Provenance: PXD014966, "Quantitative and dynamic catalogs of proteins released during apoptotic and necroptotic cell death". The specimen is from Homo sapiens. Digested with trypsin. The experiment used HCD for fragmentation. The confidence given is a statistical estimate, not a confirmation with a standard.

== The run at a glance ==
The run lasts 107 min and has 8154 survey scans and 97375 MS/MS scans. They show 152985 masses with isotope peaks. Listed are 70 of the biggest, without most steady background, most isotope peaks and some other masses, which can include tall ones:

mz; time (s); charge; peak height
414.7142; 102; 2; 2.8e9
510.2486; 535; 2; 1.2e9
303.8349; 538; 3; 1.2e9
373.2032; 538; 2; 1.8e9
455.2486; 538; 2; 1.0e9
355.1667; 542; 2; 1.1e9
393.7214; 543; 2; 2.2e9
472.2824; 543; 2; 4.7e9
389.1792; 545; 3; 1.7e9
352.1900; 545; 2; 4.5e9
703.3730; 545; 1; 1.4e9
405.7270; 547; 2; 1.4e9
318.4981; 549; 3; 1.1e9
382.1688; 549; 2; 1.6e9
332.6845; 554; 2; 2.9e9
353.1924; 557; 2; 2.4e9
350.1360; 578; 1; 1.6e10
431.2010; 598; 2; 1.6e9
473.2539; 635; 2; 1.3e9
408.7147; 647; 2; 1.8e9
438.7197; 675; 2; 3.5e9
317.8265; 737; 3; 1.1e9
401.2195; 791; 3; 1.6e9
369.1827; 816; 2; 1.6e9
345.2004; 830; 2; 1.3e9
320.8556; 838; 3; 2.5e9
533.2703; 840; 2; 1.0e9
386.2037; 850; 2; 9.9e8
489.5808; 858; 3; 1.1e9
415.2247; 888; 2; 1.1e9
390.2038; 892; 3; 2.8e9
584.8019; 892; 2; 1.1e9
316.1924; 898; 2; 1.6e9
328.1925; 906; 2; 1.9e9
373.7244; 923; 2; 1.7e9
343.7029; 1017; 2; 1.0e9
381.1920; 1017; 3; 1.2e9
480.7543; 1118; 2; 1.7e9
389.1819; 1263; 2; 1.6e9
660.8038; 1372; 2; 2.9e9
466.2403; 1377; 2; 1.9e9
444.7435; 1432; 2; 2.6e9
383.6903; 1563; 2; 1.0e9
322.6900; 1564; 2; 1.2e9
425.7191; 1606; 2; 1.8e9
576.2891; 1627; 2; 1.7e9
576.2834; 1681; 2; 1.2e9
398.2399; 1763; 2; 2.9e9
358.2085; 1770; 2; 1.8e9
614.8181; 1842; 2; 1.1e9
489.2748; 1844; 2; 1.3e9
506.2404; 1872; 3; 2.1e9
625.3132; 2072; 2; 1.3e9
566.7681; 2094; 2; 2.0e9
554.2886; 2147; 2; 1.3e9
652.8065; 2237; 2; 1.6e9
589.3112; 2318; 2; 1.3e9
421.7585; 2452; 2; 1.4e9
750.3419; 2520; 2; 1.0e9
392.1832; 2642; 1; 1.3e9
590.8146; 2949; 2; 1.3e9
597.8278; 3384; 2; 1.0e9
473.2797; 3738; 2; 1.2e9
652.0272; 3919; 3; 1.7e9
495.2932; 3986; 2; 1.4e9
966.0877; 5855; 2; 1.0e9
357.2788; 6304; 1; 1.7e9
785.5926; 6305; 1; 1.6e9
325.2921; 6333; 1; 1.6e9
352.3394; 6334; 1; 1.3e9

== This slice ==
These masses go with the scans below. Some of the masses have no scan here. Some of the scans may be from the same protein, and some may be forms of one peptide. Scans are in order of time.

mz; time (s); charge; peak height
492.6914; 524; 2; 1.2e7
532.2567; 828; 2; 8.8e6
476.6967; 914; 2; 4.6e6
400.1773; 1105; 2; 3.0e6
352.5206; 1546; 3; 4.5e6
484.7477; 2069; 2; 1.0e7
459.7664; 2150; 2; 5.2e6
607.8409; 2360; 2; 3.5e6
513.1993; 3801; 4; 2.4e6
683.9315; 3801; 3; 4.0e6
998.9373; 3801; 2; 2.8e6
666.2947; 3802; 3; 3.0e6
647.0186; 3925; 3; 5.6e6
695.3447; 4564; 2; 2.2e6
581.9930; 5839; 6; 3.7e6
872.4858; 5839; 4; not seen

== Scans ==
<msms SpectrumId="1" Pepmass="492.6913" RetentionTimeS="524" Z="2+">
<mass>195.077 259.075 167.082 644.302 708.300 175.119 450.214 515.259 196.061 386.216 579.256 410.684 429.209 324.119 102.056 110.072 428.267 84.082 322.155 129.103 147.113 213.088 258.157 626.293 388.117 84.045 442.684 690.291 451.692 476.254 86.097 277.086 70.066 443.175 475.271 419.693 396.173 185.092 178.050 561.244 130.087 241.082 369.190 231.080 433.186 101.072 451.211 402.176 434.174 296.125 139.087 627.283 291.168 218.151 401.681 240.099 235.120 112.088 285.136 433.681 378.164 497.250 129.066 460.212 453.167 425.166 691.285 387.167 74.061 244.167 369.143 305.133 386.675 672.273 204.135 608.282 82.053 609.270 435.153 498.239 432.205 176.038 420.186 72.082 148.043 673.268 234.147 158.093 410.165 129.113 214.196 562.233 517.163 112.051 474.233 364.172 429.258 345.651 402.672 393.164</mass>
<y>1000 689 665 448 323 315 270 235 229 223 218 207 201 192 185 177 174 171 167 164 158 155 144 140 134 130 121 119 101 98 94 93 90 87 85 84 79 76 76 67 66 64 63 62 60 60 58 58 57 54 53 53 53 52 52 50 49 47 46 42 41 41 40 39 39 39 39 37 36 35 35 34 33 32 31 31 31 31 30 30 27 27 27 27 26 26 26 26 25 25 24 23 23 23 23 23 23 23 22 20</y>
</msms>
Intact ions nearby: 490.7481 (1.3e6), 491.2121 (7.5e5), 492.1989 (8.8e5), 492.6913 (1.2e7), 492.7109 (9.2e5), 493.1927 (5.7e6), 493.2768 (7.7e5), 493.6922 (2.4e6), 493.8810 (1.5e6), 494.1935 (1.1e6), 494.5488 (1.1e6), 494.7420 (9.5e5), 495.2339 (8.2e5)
Likeliest peptide: EM(ox)EEQM(ox)R (very strong, 99%)
Annotation: 84.045 E-H2O immonium; 101.072 Q immonium; 102.056 a1; 112.088 R-NH3 immonium; 129.113 R immonium; 158.093 y1-NH3; 175.119 y1; 213.088 b2-CH4SO; 258.157 y2-CH4SO; 259.075 b2-H2O; 277.086 b2; 322.155 y2; 345.651 y5-H2O²⁺; 386.216 y3-CH4SO; 388.117 b3-H2O; 432.205 y3-H2O; 433.186 y3-NH3; 450.214 y3; 515.259 y4-CH4SO; 517.163 b4-H2O; 561.244 y4-H2O; 562.233 y4-NH3; 579.256 y4; 644.302 y5-CH4SO; 690.291 y5-H2O; 708.300 y5

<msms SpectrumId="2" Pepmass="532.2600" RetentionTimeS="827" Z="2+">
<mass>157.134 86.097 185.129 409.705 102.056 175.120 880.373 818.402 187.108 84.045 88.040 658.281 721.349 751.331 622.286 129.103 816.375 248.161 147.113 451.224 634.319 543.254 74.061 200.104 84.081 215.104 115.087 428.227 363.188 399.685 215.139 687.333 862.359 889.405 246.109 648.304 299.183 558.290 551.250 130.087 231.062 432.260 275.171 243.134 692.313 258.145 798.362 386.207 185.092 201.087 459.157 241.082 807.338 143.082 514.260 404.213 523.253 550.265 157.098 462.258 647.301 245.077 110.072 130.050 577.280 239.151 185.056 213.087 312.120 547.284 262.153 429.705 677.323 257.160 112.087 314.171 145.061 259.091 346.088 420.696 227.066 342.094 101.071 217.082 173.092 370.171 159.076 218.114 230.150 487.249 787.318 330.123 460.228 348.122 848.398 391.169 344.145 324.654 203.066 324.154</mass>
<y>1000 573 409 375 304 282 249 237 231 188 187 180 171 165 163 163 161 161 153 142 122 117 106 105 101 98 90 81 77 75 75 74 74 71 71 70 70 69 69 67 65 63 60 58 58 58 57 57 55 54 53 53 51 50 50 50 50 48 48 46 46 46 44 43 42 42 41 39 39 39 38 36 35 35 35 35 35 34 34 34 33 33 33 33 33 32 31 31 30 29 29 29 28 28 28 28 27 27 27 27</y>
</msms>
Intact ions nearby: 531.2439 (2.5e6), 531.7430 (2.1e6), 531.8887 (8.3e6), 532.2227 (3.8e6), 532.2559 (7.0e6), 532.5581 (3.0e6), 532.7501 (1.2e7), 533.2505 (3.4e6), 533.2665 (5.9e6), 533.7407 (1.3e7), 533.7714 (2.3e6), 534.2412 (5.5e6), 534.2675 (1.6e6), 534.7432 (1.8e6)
Likeliest peptide: SGTPSSDAVSR (strong, 90%)
Annotation: 74.061 T immonium; 88.040 D immonium; 112.087 R-NH3 immonium; 145.061 b2; 175.120 y1; 218.114 a3; 246.109 b3; 262.153 y2; 409.705 y8²⁺; 432.260 y4; 451.224 y9-H2O²⁺; 460.228 y9²⁺; 523.253 prec-H2O²⁺; 547.284 y5; 634.319 y6; 721.349 y7; 818.402 y8

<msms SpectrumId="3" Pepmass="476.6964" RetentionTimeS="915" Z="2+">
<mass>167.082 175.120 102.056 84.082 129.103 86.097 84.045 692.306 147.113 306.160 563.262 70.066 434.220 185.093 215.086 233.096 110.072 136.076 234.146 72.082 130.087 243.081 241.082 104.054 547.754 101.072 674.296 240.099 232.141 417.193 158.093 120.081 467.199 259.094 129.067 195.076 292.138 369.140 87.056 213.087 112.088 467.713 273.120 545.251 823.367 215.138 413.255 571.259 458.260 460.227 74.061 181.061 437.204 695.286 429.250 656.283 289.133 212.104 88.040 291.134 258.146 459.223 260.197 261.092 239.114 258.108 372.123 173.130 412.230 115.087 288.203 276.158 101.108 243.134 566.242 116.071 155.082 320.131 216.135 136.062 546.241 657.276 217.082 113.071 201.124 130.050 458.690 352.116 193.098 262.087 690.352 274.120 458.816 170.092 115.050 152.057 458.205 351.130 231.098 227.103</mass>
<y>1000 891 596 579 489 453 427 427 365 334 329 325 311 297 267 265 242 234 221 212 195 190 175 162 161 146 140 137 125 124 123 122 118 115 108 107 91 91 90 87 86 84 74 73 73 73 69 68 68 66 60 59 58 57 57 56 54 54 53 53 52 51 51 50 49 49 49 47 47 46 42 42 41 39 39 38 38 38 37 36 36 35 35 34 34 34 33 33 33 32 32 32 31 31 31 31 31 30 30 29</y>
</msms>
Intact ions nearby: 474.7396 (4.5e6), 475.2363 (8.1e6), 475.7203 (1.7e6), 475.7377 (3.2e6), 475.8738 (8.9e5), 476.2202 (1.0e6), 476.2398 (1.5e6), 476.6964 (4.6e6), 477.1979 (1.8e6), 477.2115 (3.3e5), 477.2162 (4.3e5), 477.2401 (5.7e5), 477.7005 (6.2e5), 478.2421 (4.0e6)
Likeliest peptide: EMEEQMR (very strong, 98%)
Annotation: 84.045 E-H2O immonium; 101.072 Q immonium; 102.056 a1; 104.054 M immonium; 112.088 R-NH3 immonium; 158.093 y1-NH3; 175.120 y1; 233.096 a2; 243.081 b2-H2O; 261.092 b2; 289.133 y2-NH3; 306.160 y2; 372.123 b3-H2O; 417.193 y3-NH3; 434.220 y3; 545.251 y4-H2O; 546.241 y4-NH3; 563.262 y4; 674.296 y5-H2O; 692.306 y5

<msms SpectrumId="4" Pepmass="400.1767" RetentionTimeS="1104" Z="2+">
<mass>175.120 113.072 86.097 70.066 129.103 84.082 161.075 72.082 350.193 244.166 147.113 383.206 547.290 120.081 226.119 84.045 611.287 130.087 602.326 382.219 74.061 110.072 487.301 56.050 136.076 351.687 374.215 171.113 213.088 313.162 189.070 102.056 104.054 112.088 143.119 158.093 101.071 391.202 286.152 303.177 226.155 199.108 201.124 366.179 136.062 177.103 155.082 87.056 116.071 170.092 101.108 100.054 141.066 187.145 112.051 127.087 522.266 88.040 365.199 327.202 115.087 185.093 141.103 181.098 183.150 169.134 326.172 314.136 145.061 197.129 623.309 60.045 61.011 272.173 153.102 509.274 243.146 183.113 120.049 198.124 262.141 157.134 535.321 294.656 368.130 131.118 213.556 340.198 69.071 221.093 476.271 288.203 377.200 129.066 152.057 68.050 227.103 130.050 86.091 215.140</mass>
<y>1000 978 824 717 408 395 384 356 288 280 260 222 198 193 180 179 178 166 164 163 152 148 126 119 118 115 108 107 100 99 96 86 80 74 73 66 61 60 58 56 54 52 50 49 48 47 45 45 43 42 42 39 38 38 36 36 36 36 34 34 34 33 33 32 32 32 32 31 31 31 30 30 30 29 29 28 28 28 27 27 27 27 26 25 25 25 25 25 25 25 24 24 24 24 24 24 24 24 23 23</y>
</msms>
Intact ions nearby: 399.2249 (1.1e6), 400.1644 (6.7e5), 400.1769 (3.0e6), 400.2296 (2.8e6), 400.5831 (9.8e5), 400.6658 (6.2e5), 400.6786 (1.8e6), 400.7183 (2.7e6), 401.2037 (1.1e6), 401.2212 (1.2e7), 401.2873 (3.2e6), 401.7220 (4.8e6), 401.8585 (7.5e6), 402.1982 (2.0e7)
Likeliest peptide: GMGYM(ox)PK (strong, 95%)
Annotation: 70.066 P immonium; 84.082 K-NH3 immonium; 101.108 K immonium; 104.054 M immonium; 129.103 y1-H2O; 130.087 y1-NH3; 136.076 Y immonium; 147.113 y1; 161.075 a2; 189.070 b2; 226.155 y2-H2O; 244.166 y2; 327.202 y3-CH4SO; 368.130 internal-GYM(ox); 391.202 y3; 547.290 y5-CH4SO; 611.287 y5

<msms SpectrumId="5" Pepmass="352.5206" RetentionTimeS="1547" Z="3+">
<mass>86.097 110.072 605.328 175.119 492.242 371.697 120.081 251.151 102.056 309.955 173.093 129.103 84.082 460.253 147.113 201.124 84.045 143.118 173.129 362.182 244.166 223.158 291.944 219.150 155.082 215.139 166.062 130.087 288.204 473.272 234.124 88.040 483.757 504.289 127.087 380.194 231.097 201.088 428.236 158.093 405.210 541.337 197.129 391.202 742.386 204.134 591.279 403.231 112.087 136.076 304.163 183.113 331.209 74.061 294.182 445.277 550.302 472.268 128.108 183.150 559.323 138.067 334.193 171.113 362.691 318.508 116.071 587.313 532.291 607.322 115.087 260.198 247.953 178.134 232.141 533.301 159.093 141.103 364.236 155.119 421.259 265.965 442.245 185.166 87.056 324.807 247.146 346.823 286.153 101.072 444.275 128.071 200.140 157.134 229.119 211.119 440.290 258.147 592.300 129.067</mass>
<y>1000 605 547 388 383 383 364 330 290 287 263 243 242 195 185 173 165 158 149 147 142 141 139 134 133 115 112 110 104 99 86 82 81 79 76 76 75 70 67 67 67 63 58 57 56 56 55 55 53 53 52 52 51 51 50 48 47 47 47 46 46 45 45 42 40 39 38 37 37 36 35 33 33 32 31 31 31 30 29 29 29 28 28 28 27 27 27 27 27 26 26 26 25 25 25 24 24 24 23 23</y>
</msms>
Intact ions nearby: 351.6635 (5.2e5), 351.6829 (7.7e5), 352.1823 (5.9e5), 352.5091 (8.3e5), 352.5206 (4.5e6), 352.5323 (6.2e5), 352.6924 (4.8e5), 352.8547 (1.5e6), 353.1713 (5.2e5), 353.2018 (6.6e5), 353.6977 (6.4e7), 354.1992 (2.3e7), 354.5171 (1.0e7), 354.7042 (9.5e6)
Likeliest peptide: AELHLSTER (very strong, 99%)
Annotation: 74.061 T immonium; 84.045 E-H2O immonium; 86.097 L/I immonium; 102.056 E immonium; 110.072 H immonium; 112.087 R-NH3 immonium; 158.093 y1-NH3; 173.093 a2; 175.119 y1; 201.088 b2; 286.153 y2-H2O; 304.163 y2; 362.182 internal-ELH-H2O; 362.691 y6-H2O²⁺; 364.236 internal-LHL; 371.697 y6²⁺; 380.194 internal-ELH; 405.210 y3; 428.236 y7²⁺; 483.757 y8-H2O²⁺; 492.242 y4; 587.313 y5-H2O; 605.328 y5; 742.386 y6

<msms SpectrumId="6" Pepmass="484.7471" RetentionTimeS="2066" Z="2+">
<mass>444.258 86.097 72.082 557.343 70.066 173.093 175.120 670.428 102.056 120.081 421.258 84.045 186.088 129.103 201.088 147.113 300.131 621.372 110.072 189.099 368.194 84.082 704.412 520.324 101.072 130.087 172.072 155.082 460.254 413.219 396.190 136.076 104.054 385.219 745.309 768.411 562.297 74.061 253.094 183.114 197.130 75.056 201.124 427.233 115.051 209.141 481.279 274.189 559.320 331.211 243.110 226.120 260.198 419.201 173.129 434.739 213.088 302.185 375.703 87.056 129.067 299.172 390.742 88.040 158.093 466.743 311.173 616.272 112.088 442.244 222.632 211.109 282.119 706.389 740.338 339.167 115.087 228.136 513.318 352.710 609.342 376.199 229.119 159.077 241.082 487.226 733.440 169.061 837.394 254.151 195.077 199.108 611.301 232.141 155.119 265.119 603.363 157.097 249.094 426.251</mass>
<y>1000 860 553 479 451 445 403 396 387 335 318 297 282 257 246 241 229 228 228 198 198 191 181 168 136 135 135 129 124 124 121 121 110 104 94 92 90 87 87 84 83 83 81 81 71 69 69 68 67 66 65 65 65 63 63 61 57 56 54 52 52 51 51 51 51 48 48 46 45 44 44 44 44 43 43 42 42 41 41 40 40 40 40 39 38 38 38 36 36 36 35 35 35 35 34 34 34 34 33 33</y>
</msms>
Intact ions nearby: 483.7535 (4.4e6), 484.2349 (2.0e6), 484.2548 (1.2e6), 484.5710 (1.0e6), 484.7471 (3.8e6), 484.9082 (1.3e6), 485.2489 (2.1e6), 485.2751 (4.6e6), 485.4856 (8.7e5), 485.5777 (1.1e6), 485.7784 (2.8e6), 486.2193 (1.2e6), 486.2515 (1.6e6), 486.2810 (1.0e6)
Likeliest peptide: AEM(ox)TVFVR (very strong, 99%)
Annotation: 72.082 V immonium; 74.061 T immonium; 84.045 E-H2O immonium; 102.056 E immonium; 104.054 M immonium; 112.088 R-NH3 immonium; 120.081 F immonium; 158.093 y1-NH3; 173.093 a2; 175.120 y1; 201.088 b2; 274.189 y2; 302.185 y5-H2O²⁺; 375.703 y6-H2O²⁺; 376.199 y6-NH3²⁺; 421.258 y3; 520.324 y4; 603.363 y5-H2O; 621.372 y5; 704.412 y6-CH4SO; 768.411 y6
Probably mixed in: GGGQIIPTAR, 2+, precursor 485.28. Ions: 115.051 b2; 172.072 b3; 300.131 b4; 413.219 b5; 444.258 y4; 557.343 y5; 670.428 y6

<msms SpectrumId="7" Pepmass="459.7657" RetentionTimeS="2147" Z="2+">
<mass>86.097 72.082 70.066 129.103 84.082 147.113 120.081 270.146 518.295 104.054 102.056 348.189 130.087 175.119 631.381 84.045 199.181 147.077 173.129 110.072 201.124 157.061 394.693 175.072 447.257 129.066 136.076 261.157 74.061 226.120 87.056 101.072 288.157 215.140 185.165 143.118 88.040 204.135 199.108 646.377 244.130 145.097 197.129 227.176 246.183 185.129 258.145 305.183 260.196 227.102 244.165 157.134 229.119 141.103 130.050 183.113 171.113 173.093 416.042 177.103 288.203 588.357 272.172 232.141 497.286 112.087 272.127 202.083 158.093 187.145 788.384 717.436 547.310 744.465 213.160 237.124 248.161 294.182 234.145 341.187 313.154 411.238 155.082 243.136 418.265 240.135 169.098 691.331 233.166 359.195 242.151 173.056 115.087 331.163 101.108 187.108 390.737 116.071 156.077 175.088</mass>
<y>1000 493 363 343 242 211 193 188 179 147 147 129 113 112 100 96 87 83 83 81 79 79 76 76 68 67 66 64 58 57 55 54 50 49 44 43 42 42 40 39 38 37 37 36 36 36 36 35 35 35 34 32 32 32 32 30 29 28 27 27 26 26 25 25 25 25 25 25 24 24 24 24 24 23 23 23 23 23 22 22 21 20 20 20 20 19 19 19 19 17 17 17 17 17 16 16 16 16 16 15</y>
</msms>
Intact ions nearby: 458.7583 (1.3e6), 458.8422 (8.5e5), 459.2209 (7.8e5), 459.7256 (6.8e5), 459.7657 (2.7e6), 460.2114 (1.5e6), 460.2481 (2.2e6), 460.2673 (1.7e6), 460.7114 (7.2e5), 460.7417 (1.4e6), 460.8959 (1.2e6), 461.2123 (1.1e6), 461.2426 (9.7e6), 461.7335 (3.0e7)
Likeliest peptide: SSLLAVSNK (very strong, 99%)
Annotation: 72.082 V immonium; 84.082 K-NH3 immonium; 86.097 L/I immonium; 87.056 N immonium; 101.108 K immonium; 129.103 y1-H2O; 130.087 y1-NH3; 143.118 internal-AV-CO; 147.077 a2; 147.113 y1; 157.061 b2-H2O; 157.134 internal-LA-CO; 169.098 internal-VS-H2O; 171.113 internal-AV; 173.129 internal-SL-CO; 175.072 b2; 183.113 internal-SL-H2O; 185.129 internal-LA; 187.108 internal-VS; 199.181 internal-LL-CO; 201.124 internal-SL; 202.083 internal-SN; 227.176 internal-LL; 240.135 internal-AVS-H2O; 244.130 y2-NH3; 258.145 internal-AVS; 261.157 y2; 270.146 b3-H2O; 288.157 b3; 331.163 y3-NH3; 348.189 y3; 447.257 y4; 518.295 y5; 631.381 y6; 744.465 y7

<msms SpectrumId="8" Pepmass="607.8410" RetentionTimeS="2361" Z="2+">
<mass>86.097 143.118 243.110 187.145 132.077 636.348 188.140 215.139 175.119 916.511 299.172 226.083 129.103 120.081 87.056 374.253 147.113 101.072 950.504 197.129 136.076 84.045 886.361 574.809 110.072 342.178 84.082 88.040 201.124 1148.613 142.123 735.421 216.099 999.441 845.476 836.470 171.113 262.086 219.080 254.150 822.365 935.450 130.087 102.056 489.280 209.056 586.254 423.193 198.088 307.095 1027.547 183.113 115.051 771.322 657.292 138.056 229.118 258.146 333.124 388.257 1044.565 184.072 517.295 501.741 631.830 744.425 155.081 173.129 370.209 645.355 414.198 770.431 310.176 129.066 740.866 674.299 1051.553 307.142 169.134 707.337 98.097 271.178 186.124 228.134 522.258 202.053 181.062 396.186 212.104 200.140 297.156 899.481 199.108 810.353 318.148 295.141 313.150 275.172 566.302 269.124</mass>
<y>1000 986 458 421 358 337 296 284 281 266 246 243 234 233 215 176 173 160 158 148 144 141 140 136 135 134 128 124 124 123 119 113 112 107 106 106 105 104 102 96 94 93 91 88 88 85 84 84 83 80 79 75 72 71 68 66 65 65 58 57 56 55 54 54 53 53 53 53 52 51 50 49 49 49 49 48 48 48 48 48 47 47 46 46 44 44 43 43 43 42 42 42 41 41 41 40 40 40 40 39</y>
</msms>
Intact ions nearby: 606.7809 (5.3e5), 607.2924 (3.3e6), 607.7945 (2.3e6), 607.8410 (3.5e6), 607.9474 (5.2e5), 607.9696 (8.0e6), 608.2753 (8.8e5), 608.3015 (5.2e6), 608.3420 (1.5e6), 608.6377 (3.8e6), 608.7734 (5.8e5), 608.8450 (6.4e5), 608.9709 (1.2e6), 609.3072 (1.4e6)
Likeliest peptide: (cam)-LQATVQELQK (strong, 90%)
Annotation: 84.045 E-H2O immonium; 84.082 K-NH3 immonium; 86.097 L/I immonium; 101.072 Q immonium; 102.056 E immonium; 129.103 y1-H2O; 130.087 y1-NH3; 143.118 a1; 147.113 y1; 171.113 b1; 258.146 y2-NH3; 271.178 a2; 275.172 y2; 299.172 b2; 370.209 b3; 388.257 y3; 517.295 y4; 645.355 y5; 744.425 y6; 845.476 y7; 899.481 y8-NH3; 916.511 y8; 1027.547 y9-NH3; 1044.565 y9; 1051.553 b9-NH3

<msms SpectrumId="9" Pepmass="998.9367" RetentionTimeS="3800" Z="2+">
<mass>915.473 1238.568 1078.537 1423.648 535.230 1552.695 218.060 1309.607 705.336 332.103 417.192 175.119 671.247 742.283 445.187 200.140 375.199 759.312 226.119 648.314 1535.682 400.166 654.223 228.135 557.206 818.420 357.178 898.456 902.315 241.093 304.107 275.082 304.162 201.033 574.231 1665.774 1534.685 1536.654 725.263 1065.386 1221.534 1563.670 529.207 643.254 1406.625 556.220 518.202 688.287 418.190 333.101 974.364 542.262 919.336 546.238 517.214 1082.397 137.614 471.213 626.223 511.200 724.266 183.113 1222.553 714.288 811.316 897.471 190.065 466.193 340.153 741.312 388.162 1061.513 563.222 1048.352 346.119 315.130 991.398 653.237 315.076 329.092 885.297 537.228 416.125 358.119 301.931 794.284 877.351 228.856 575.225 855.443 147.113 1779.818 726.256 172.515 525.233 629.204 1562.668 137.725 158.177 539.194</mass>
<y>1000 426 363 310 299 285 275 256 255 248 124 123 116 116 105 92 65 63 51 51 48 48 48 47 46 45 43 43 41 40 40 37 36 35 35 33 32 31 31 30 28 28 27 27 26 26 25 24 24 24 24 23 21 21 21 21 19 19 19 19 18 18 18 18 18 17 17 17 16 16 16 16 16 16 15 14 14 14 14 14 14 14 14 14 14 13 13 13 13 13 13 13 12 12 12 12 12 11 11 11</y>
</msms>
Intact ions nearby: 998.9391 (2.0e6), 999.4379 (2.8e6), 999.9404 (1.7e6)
Likeliest peptide: GC(cam)NIENAC(cam)YPLGIC(cam)AER (very strong, 99%)
Annotation: 175.119 y1; 190.065 a2; 200.140 internal-NI-CO; 218.060 b2; 228.135 internal-NI; 275.082 internal-C(cam)N; 304.107 a3; 304.162 y2; 315.076 b3-NH3; 315.130 internal-ENA; 332.103 b3; 346.119 internal-NAC(cam); 357.178 internal-NIE; 375.199 y3; 417.192 a4; 445.187 b4; 518.202 y4-NH3; 535.230 y4; 546.238 a5; 556.220 b5-H2O; 557.206 b5-NH3; 574.231 b5; 648.314 y5; 671.247 b6-NH3; 705.336 y6; 742.283 b7-NH3; 759.312 b7; 818.420 y7; 902.315 b8-NH3; 915.473 y8; 919.336 b8; 1061.513 y9-NH3; 1065.386 b9-NH3; 1078.537 y9; 1082.397 b9; 1221.534 y10-NH3; 1238.568 y10; 1309.607 y11; 1406.625 y12-NH3; 1423.648 y12; 1534.685 y13-H2O; 1535.682 y13-H2O+i; 1552.695 y13; 1665.774 y14; 1779.818 y15

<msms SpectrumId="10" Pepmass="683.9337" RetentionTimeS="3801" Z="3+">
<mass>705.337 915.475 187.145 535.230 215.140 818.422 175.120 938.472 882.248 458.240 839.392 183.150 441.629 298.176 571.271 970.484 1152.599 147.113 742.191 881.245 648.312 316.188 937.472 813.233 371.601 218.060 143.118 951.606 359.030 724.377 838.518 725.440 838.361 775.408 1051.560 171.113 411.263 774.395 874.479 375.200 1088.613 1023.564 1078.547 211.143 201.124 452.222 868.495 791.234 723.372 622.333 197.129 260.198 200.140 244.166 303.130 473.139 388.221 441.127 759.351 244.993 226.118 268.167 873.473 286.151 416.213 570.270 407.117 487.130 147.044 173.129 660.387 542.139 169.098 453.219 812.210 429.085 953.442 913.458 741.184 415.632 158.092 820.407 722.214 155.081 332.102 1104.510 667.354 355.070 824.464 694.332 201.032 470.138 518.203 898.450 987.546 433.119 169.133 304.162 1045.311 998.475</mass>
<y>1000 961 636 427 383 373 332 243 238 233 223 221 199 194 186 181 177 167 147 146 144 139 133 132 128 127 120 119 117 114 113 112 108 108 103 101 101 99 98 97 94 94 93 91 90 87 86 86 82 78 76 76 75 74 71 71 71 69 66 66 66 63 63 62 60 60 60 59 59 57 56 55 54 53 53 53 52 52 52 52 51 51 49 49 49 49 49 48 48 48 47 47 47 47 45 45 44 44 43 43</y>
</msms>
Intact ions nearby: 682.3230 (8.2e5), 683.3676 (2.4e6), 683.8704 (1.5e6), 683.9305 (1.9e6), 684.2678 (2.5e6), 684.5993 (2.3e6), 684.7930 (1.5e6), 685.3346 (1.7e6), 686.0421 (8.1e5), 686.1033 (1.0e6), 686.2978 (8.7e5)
Against scan 9, this peptide measures about 52.92 Da heavier. The peaks in common include scan 9's y2, y3, y4, y5, y6, y7, y8 and y9.
Likeliest peptide: GC(cam)NIENAC(cam)YPLGIC(cam)AER + an iron(III) ion in place of three protons (+52.911 Da) (site open) (strong, 90%)
Annotation: 158.092 y1-NH3; 175.120 y1; 218.060 b2; 268.167 internal-PLG; 286.151 y2-H2O; 304.162 y2; 332.102 b3; 375.200 y3; 458.240 y8²⁺; 518.203 y4-NH3; 535.230 y4; 648.312 y5; 705.337 y6; 741.184 b6; 818.422 y7; 898.450 y8-NH3; 915.475 y8; 1078.547 y9

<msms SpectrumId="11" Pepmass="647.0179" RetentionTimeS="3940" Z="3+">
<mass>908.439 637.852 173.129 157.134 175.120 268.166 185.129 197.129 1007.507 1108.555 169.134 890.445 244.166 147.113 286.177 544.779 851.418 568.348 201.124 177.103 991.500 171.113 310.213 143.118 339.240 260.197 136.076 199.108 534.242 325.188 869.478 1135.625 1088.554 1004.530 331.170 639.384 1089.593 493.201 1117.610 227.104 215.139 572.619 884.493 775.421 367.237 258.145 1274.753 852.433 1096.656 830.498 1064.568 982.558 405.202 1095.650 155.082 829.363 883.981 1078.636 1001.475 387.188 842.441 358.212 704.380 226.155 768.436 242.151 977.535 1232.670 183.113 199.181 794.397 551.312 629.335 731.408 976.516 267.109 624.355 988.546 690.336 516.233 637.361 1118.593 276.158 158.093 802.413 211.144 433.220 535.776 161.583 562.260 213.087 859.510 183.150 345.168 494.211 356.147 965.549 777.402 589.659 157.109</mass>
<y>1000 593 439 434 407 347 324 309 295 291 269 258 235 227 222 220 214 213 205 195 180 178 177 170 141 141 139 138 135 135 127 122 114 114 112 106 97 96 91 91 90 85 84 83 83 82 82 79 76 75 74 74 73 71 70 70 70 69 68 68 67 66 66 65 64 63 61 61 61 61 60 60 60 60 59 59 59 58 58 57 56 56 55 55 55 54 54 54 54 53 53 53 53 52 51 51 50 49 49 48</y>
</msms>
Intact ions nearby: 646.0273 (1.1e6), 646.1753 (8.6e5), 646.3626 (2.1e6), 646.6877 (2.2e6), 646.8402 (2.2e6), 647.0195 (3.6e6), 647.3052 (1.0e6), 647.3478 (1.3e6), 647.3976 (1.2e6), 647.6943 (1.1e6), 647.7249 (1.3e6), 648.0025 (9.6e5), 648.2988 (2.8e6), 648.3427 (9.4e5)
Likeliest peptide: unassigned
A peptide near this m/z would explain some peaks: GFPTDATLDDIK, 2+, precursor 646.82. Ions: 147.113 y1; 260.197 y2; 704.380 y6; 775.421 y7; 890.445 y8; 991.500 y9; 1088.554 y10

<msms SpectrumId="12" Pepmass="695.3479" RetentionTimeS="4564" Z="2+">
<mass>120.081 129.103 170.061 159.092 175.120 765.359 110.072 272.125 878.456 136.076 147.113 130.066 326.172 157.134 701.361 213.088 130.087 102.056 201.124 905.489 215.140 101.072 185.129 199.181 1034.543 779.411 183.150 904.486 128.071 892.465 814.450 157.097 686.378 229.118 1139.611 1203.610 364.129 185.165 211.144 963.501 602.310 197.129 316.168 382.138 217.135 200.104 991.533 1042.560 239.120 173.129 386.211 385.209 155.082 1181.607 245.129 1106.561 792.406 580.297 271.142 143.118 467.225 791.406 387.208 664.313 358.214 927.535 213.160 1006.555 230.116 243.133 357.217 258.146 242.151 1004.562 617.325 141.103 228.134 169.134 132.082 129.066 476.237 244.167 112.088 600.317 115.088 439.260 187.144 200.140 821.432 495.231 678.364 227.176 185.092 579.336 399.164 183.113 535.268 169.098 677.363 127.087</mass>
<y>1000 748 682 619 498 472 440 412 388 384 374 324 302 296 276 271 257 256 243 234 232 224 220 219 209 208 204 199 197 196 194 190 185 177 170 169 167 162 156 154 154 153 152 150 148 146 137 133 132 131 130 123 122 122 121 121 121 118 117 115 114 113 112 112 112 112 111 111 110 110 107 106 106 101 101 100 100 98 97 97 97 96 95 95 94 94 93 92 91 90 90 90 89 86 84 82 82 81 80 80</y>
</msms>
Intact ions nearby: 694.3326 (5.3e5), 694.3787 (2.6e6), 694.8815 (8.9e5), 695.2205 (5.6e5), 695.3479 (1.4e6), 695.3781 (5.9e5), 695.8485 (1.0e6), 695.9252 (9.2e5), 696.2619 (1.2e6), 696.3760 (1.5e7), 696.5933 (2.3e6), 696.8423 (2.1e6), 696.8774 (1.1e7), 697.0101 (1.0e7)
Likeliest peptide: WPDLLTEM(ox)VNR (very strong, 99%)
Annotation: 102.056 E immonium; 112.088 R-NH3 immonium; 159.092 W immonium; 175.120 y1; 399.164 b3; 535.268 y4; 600.317 y5-CH4SO; 602.310 y10²⁺; 664.313 y5; 701.361 y6-CH4SO; 765.359 y6; 814.450 y7-CH4SO; 878.456 y7; 927.535 y8-CH4SO; 991.533 y8; 1042.560 y9-CH4SO; 1106.561 y9; 1139.611 y10-CH4SO; 1203.610 y10

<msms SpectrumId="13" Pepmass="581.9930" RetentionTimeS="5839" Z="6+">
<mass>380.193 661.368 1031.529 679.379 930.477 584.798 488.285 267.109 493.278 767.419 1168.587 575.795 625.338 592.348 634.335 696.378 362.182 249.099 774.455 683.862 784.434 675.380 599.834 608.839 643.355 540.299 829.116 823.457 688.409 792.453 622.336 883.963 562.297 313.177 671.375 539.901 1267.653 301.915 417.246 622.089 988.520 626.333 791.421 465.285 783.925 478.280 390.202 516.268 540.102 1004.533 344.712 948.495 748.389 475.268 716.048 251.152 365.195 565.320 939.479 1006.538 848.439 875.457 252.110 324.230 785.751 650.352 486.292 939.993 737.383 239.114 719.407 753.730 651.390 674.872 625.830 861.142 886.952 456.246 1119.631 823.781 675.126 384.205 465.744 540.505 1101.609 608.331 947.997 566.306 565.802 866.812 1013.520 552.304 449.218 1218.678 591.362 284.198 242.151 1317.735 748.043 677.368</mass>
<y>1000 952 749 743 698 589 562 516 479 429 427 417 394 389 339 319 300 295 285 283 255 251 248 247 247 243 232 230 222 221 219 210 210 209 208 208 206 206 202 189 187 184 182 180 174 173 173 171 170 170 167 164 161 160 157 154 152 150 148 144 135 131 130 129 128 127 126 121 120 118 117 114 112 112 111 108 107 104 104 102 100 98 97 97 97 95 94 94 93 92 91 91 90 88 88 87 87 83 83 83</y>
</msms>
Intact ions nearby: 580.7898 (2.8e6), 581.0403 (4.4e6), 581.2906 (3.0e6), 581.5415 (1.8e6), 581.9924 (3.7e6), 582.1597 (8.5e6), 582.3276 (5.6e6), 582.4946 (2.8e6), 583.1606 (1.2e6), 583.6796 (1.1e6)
Likeliest peptide: EHLLVSIPLLINHLQAESIVVHTYAAHALER (very strong, 99%)
Annotation: 239.114 a2; 242.151 internal-LQ; 249.099 b2-H2O; 251.152 internal-HL; 252.110 internal-NH; 267.109 b2; 313.177 y5²⁺; 324.230 internal-IPL; 362.182 b3-H2O; 365.195 internal-INH; 380.193 b3; 390.202 y10³⁺; 417.246 y3; 456.246 y12³⁺; 465.285 a4; 465.744 y8²⁺; 475.268 b4-H2O; 478.280 internal-LINH; 488.285 y4; 493.278 b4; 516.268 y9²⁺; 575.795 y10-H2O²⁺; 584.798 y10²⁺; 592.348 b5; 625.338 y5; 634.335 y11²⁺; 661.368 b6-H2O; 679.379 b6; 683.862 y12²⁺; 696.378 y6; 753.730 y20³⁺; 767.419 y7; 774.455 b7-H2O; 783.925 y14²⁺; 784.434 y14²⁺+i; 791.421 y21³⁺; 792.453 b7; 829.116 y22³⁺; 848.439 y15²⁺; 866.812 y23³⁺; 875.457 y16-NH3²⁺; 883.963 y16²⁺; 930.477 y8; 939.479 y17-NH3²⁺; 947.997 y17²⁺; 948.495 y17²⁺+i; 1004.533 y18²⁺; 1013.520 y9-H2O; 1031.529 y9; 1168.587 y10; 1267.653 y11

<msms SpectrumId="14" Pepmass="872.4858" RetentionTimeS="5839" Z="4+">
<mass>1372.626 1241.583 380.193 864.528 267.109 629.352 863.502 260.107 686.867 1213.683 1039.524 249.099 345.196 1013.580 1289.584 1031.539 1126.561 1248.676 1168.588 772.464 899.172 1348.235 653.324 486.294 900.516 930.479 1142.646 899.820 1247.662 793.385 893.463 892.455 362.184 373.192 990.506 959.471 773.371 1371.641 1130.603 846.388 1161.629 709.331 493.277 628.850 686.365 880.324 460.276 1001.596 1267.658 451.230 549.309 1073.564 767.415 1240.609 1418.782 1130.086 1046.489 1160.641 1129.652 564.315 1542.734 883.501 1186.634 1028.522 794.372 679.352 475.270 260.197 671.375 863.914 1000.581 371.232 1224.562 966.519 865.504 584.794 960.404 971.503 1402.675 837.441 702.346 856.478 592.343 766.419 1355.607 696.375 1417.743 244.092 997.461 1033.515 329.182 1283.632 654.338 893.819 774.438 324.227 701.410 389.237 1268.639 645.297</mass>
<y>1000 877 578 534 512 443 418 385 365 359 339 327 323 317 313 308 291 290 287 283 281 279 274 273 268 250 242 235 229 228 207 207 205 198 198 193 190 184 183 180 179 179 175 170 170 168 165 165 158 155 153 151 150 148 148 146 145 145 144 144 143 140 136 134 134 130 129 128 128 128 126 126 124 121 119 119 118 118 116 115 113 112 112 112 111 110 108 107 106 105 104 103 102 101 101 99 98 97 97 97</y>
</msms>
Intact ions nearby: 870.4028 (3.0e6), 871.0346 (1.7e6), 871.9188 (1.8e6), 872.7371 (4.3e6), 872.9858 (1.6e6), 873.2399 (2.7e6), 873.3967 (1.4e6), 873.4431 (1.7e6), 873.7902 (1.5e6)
Same neutral mass as scan 13, at another charge and at about the same time. Recurring here: scan 13's b5, y6, y7, y8, y9, y10, y10²⁺ and y11.
Likeliest peptide: EHLLVSIPLLINHLQAESIVVHTYAAHALER (strong, 90%)
Annotation: 249.099 b2-H2O; 267.109 b2; 324.227 internal-IPL; 362.184 b3-H2O; 380.193 b3; 451.230 internal-HALE; 475.270 b4-H2O; 493.277 b4; 584.794 y10²⁺; 592.343 b5; 679.352 y6-NH3; 696.375 y6; 767.415 y7; 899.172 y24³⁺; 930.479 y8; 1031.539 y9; 1130.086 y20²⁺; 1168.588 y10; 1186.634 y21²⁺; 1267.658 y11; 1348.235 y24²⁺

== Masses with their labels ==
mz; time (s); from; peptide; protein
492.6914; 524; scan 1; EM(ox)EEQM(ox)R; SFPQ
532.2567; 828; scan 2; SGTPSSDAVSR; CORO1A
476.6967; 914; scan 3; EMEEQMR; SFPQ
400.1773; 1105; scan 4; GMGYM(ox)PK; CORO1A (or a close relative)
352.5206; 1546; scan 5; AELHLSTER; HAUS1
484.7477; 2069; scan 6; AEM(ox)TVFVR; HEBP2
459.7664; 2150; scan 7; SSLLAVSNK; NUP214
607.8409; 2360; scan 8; (cam)-LQATVQELQK; CORO1A
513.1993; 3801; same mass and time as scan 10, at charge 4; GC(cam)NIENAC(cam)YPLGIC(cam)AER + an iron(III) ion in place of three protons (+52.911 Da) (site open); CDA
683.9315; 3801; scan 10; GC(cam)NIENAC(cam)YPLGIC(cam)AER and an iron(III) ion in place of three protons (+52.911 Da), position not fixed by the fragments; CDA
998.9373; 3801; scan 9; GC(cam)NIENAC(cam)YPLGIC(cam)AER; CDA
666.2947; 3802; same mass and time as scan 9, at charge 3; GC(cam)NIENAC(cam)YPLGIC(cam)AER; CDA
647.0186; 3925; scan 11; not assigned; -
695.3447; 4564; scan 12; WPDLLTEM(ox)VNR; CSE1L
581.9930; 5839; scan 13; EHLLVSIPLLINHLQAESIVVHTYAAHALER; CSE1L
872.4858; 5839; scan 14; EHLLVSIPLLINHLQAESIVVHTYAAHALER; CSE1L

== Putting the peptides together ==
- Scans 2, 4 and 8: 3 peptides of Coronin-1A (CORO1A, P31146). These scans cover residues 318-324, 422-432 and 440-449 of its 461 residues. 1 of the peptides could also come from a close relative.
- Scans 12, 13 and 14: 2 peptides of Exportin-2 (CSE1L, P55060). These scans cover residues 127-137 and 498-528 of its 971 residues.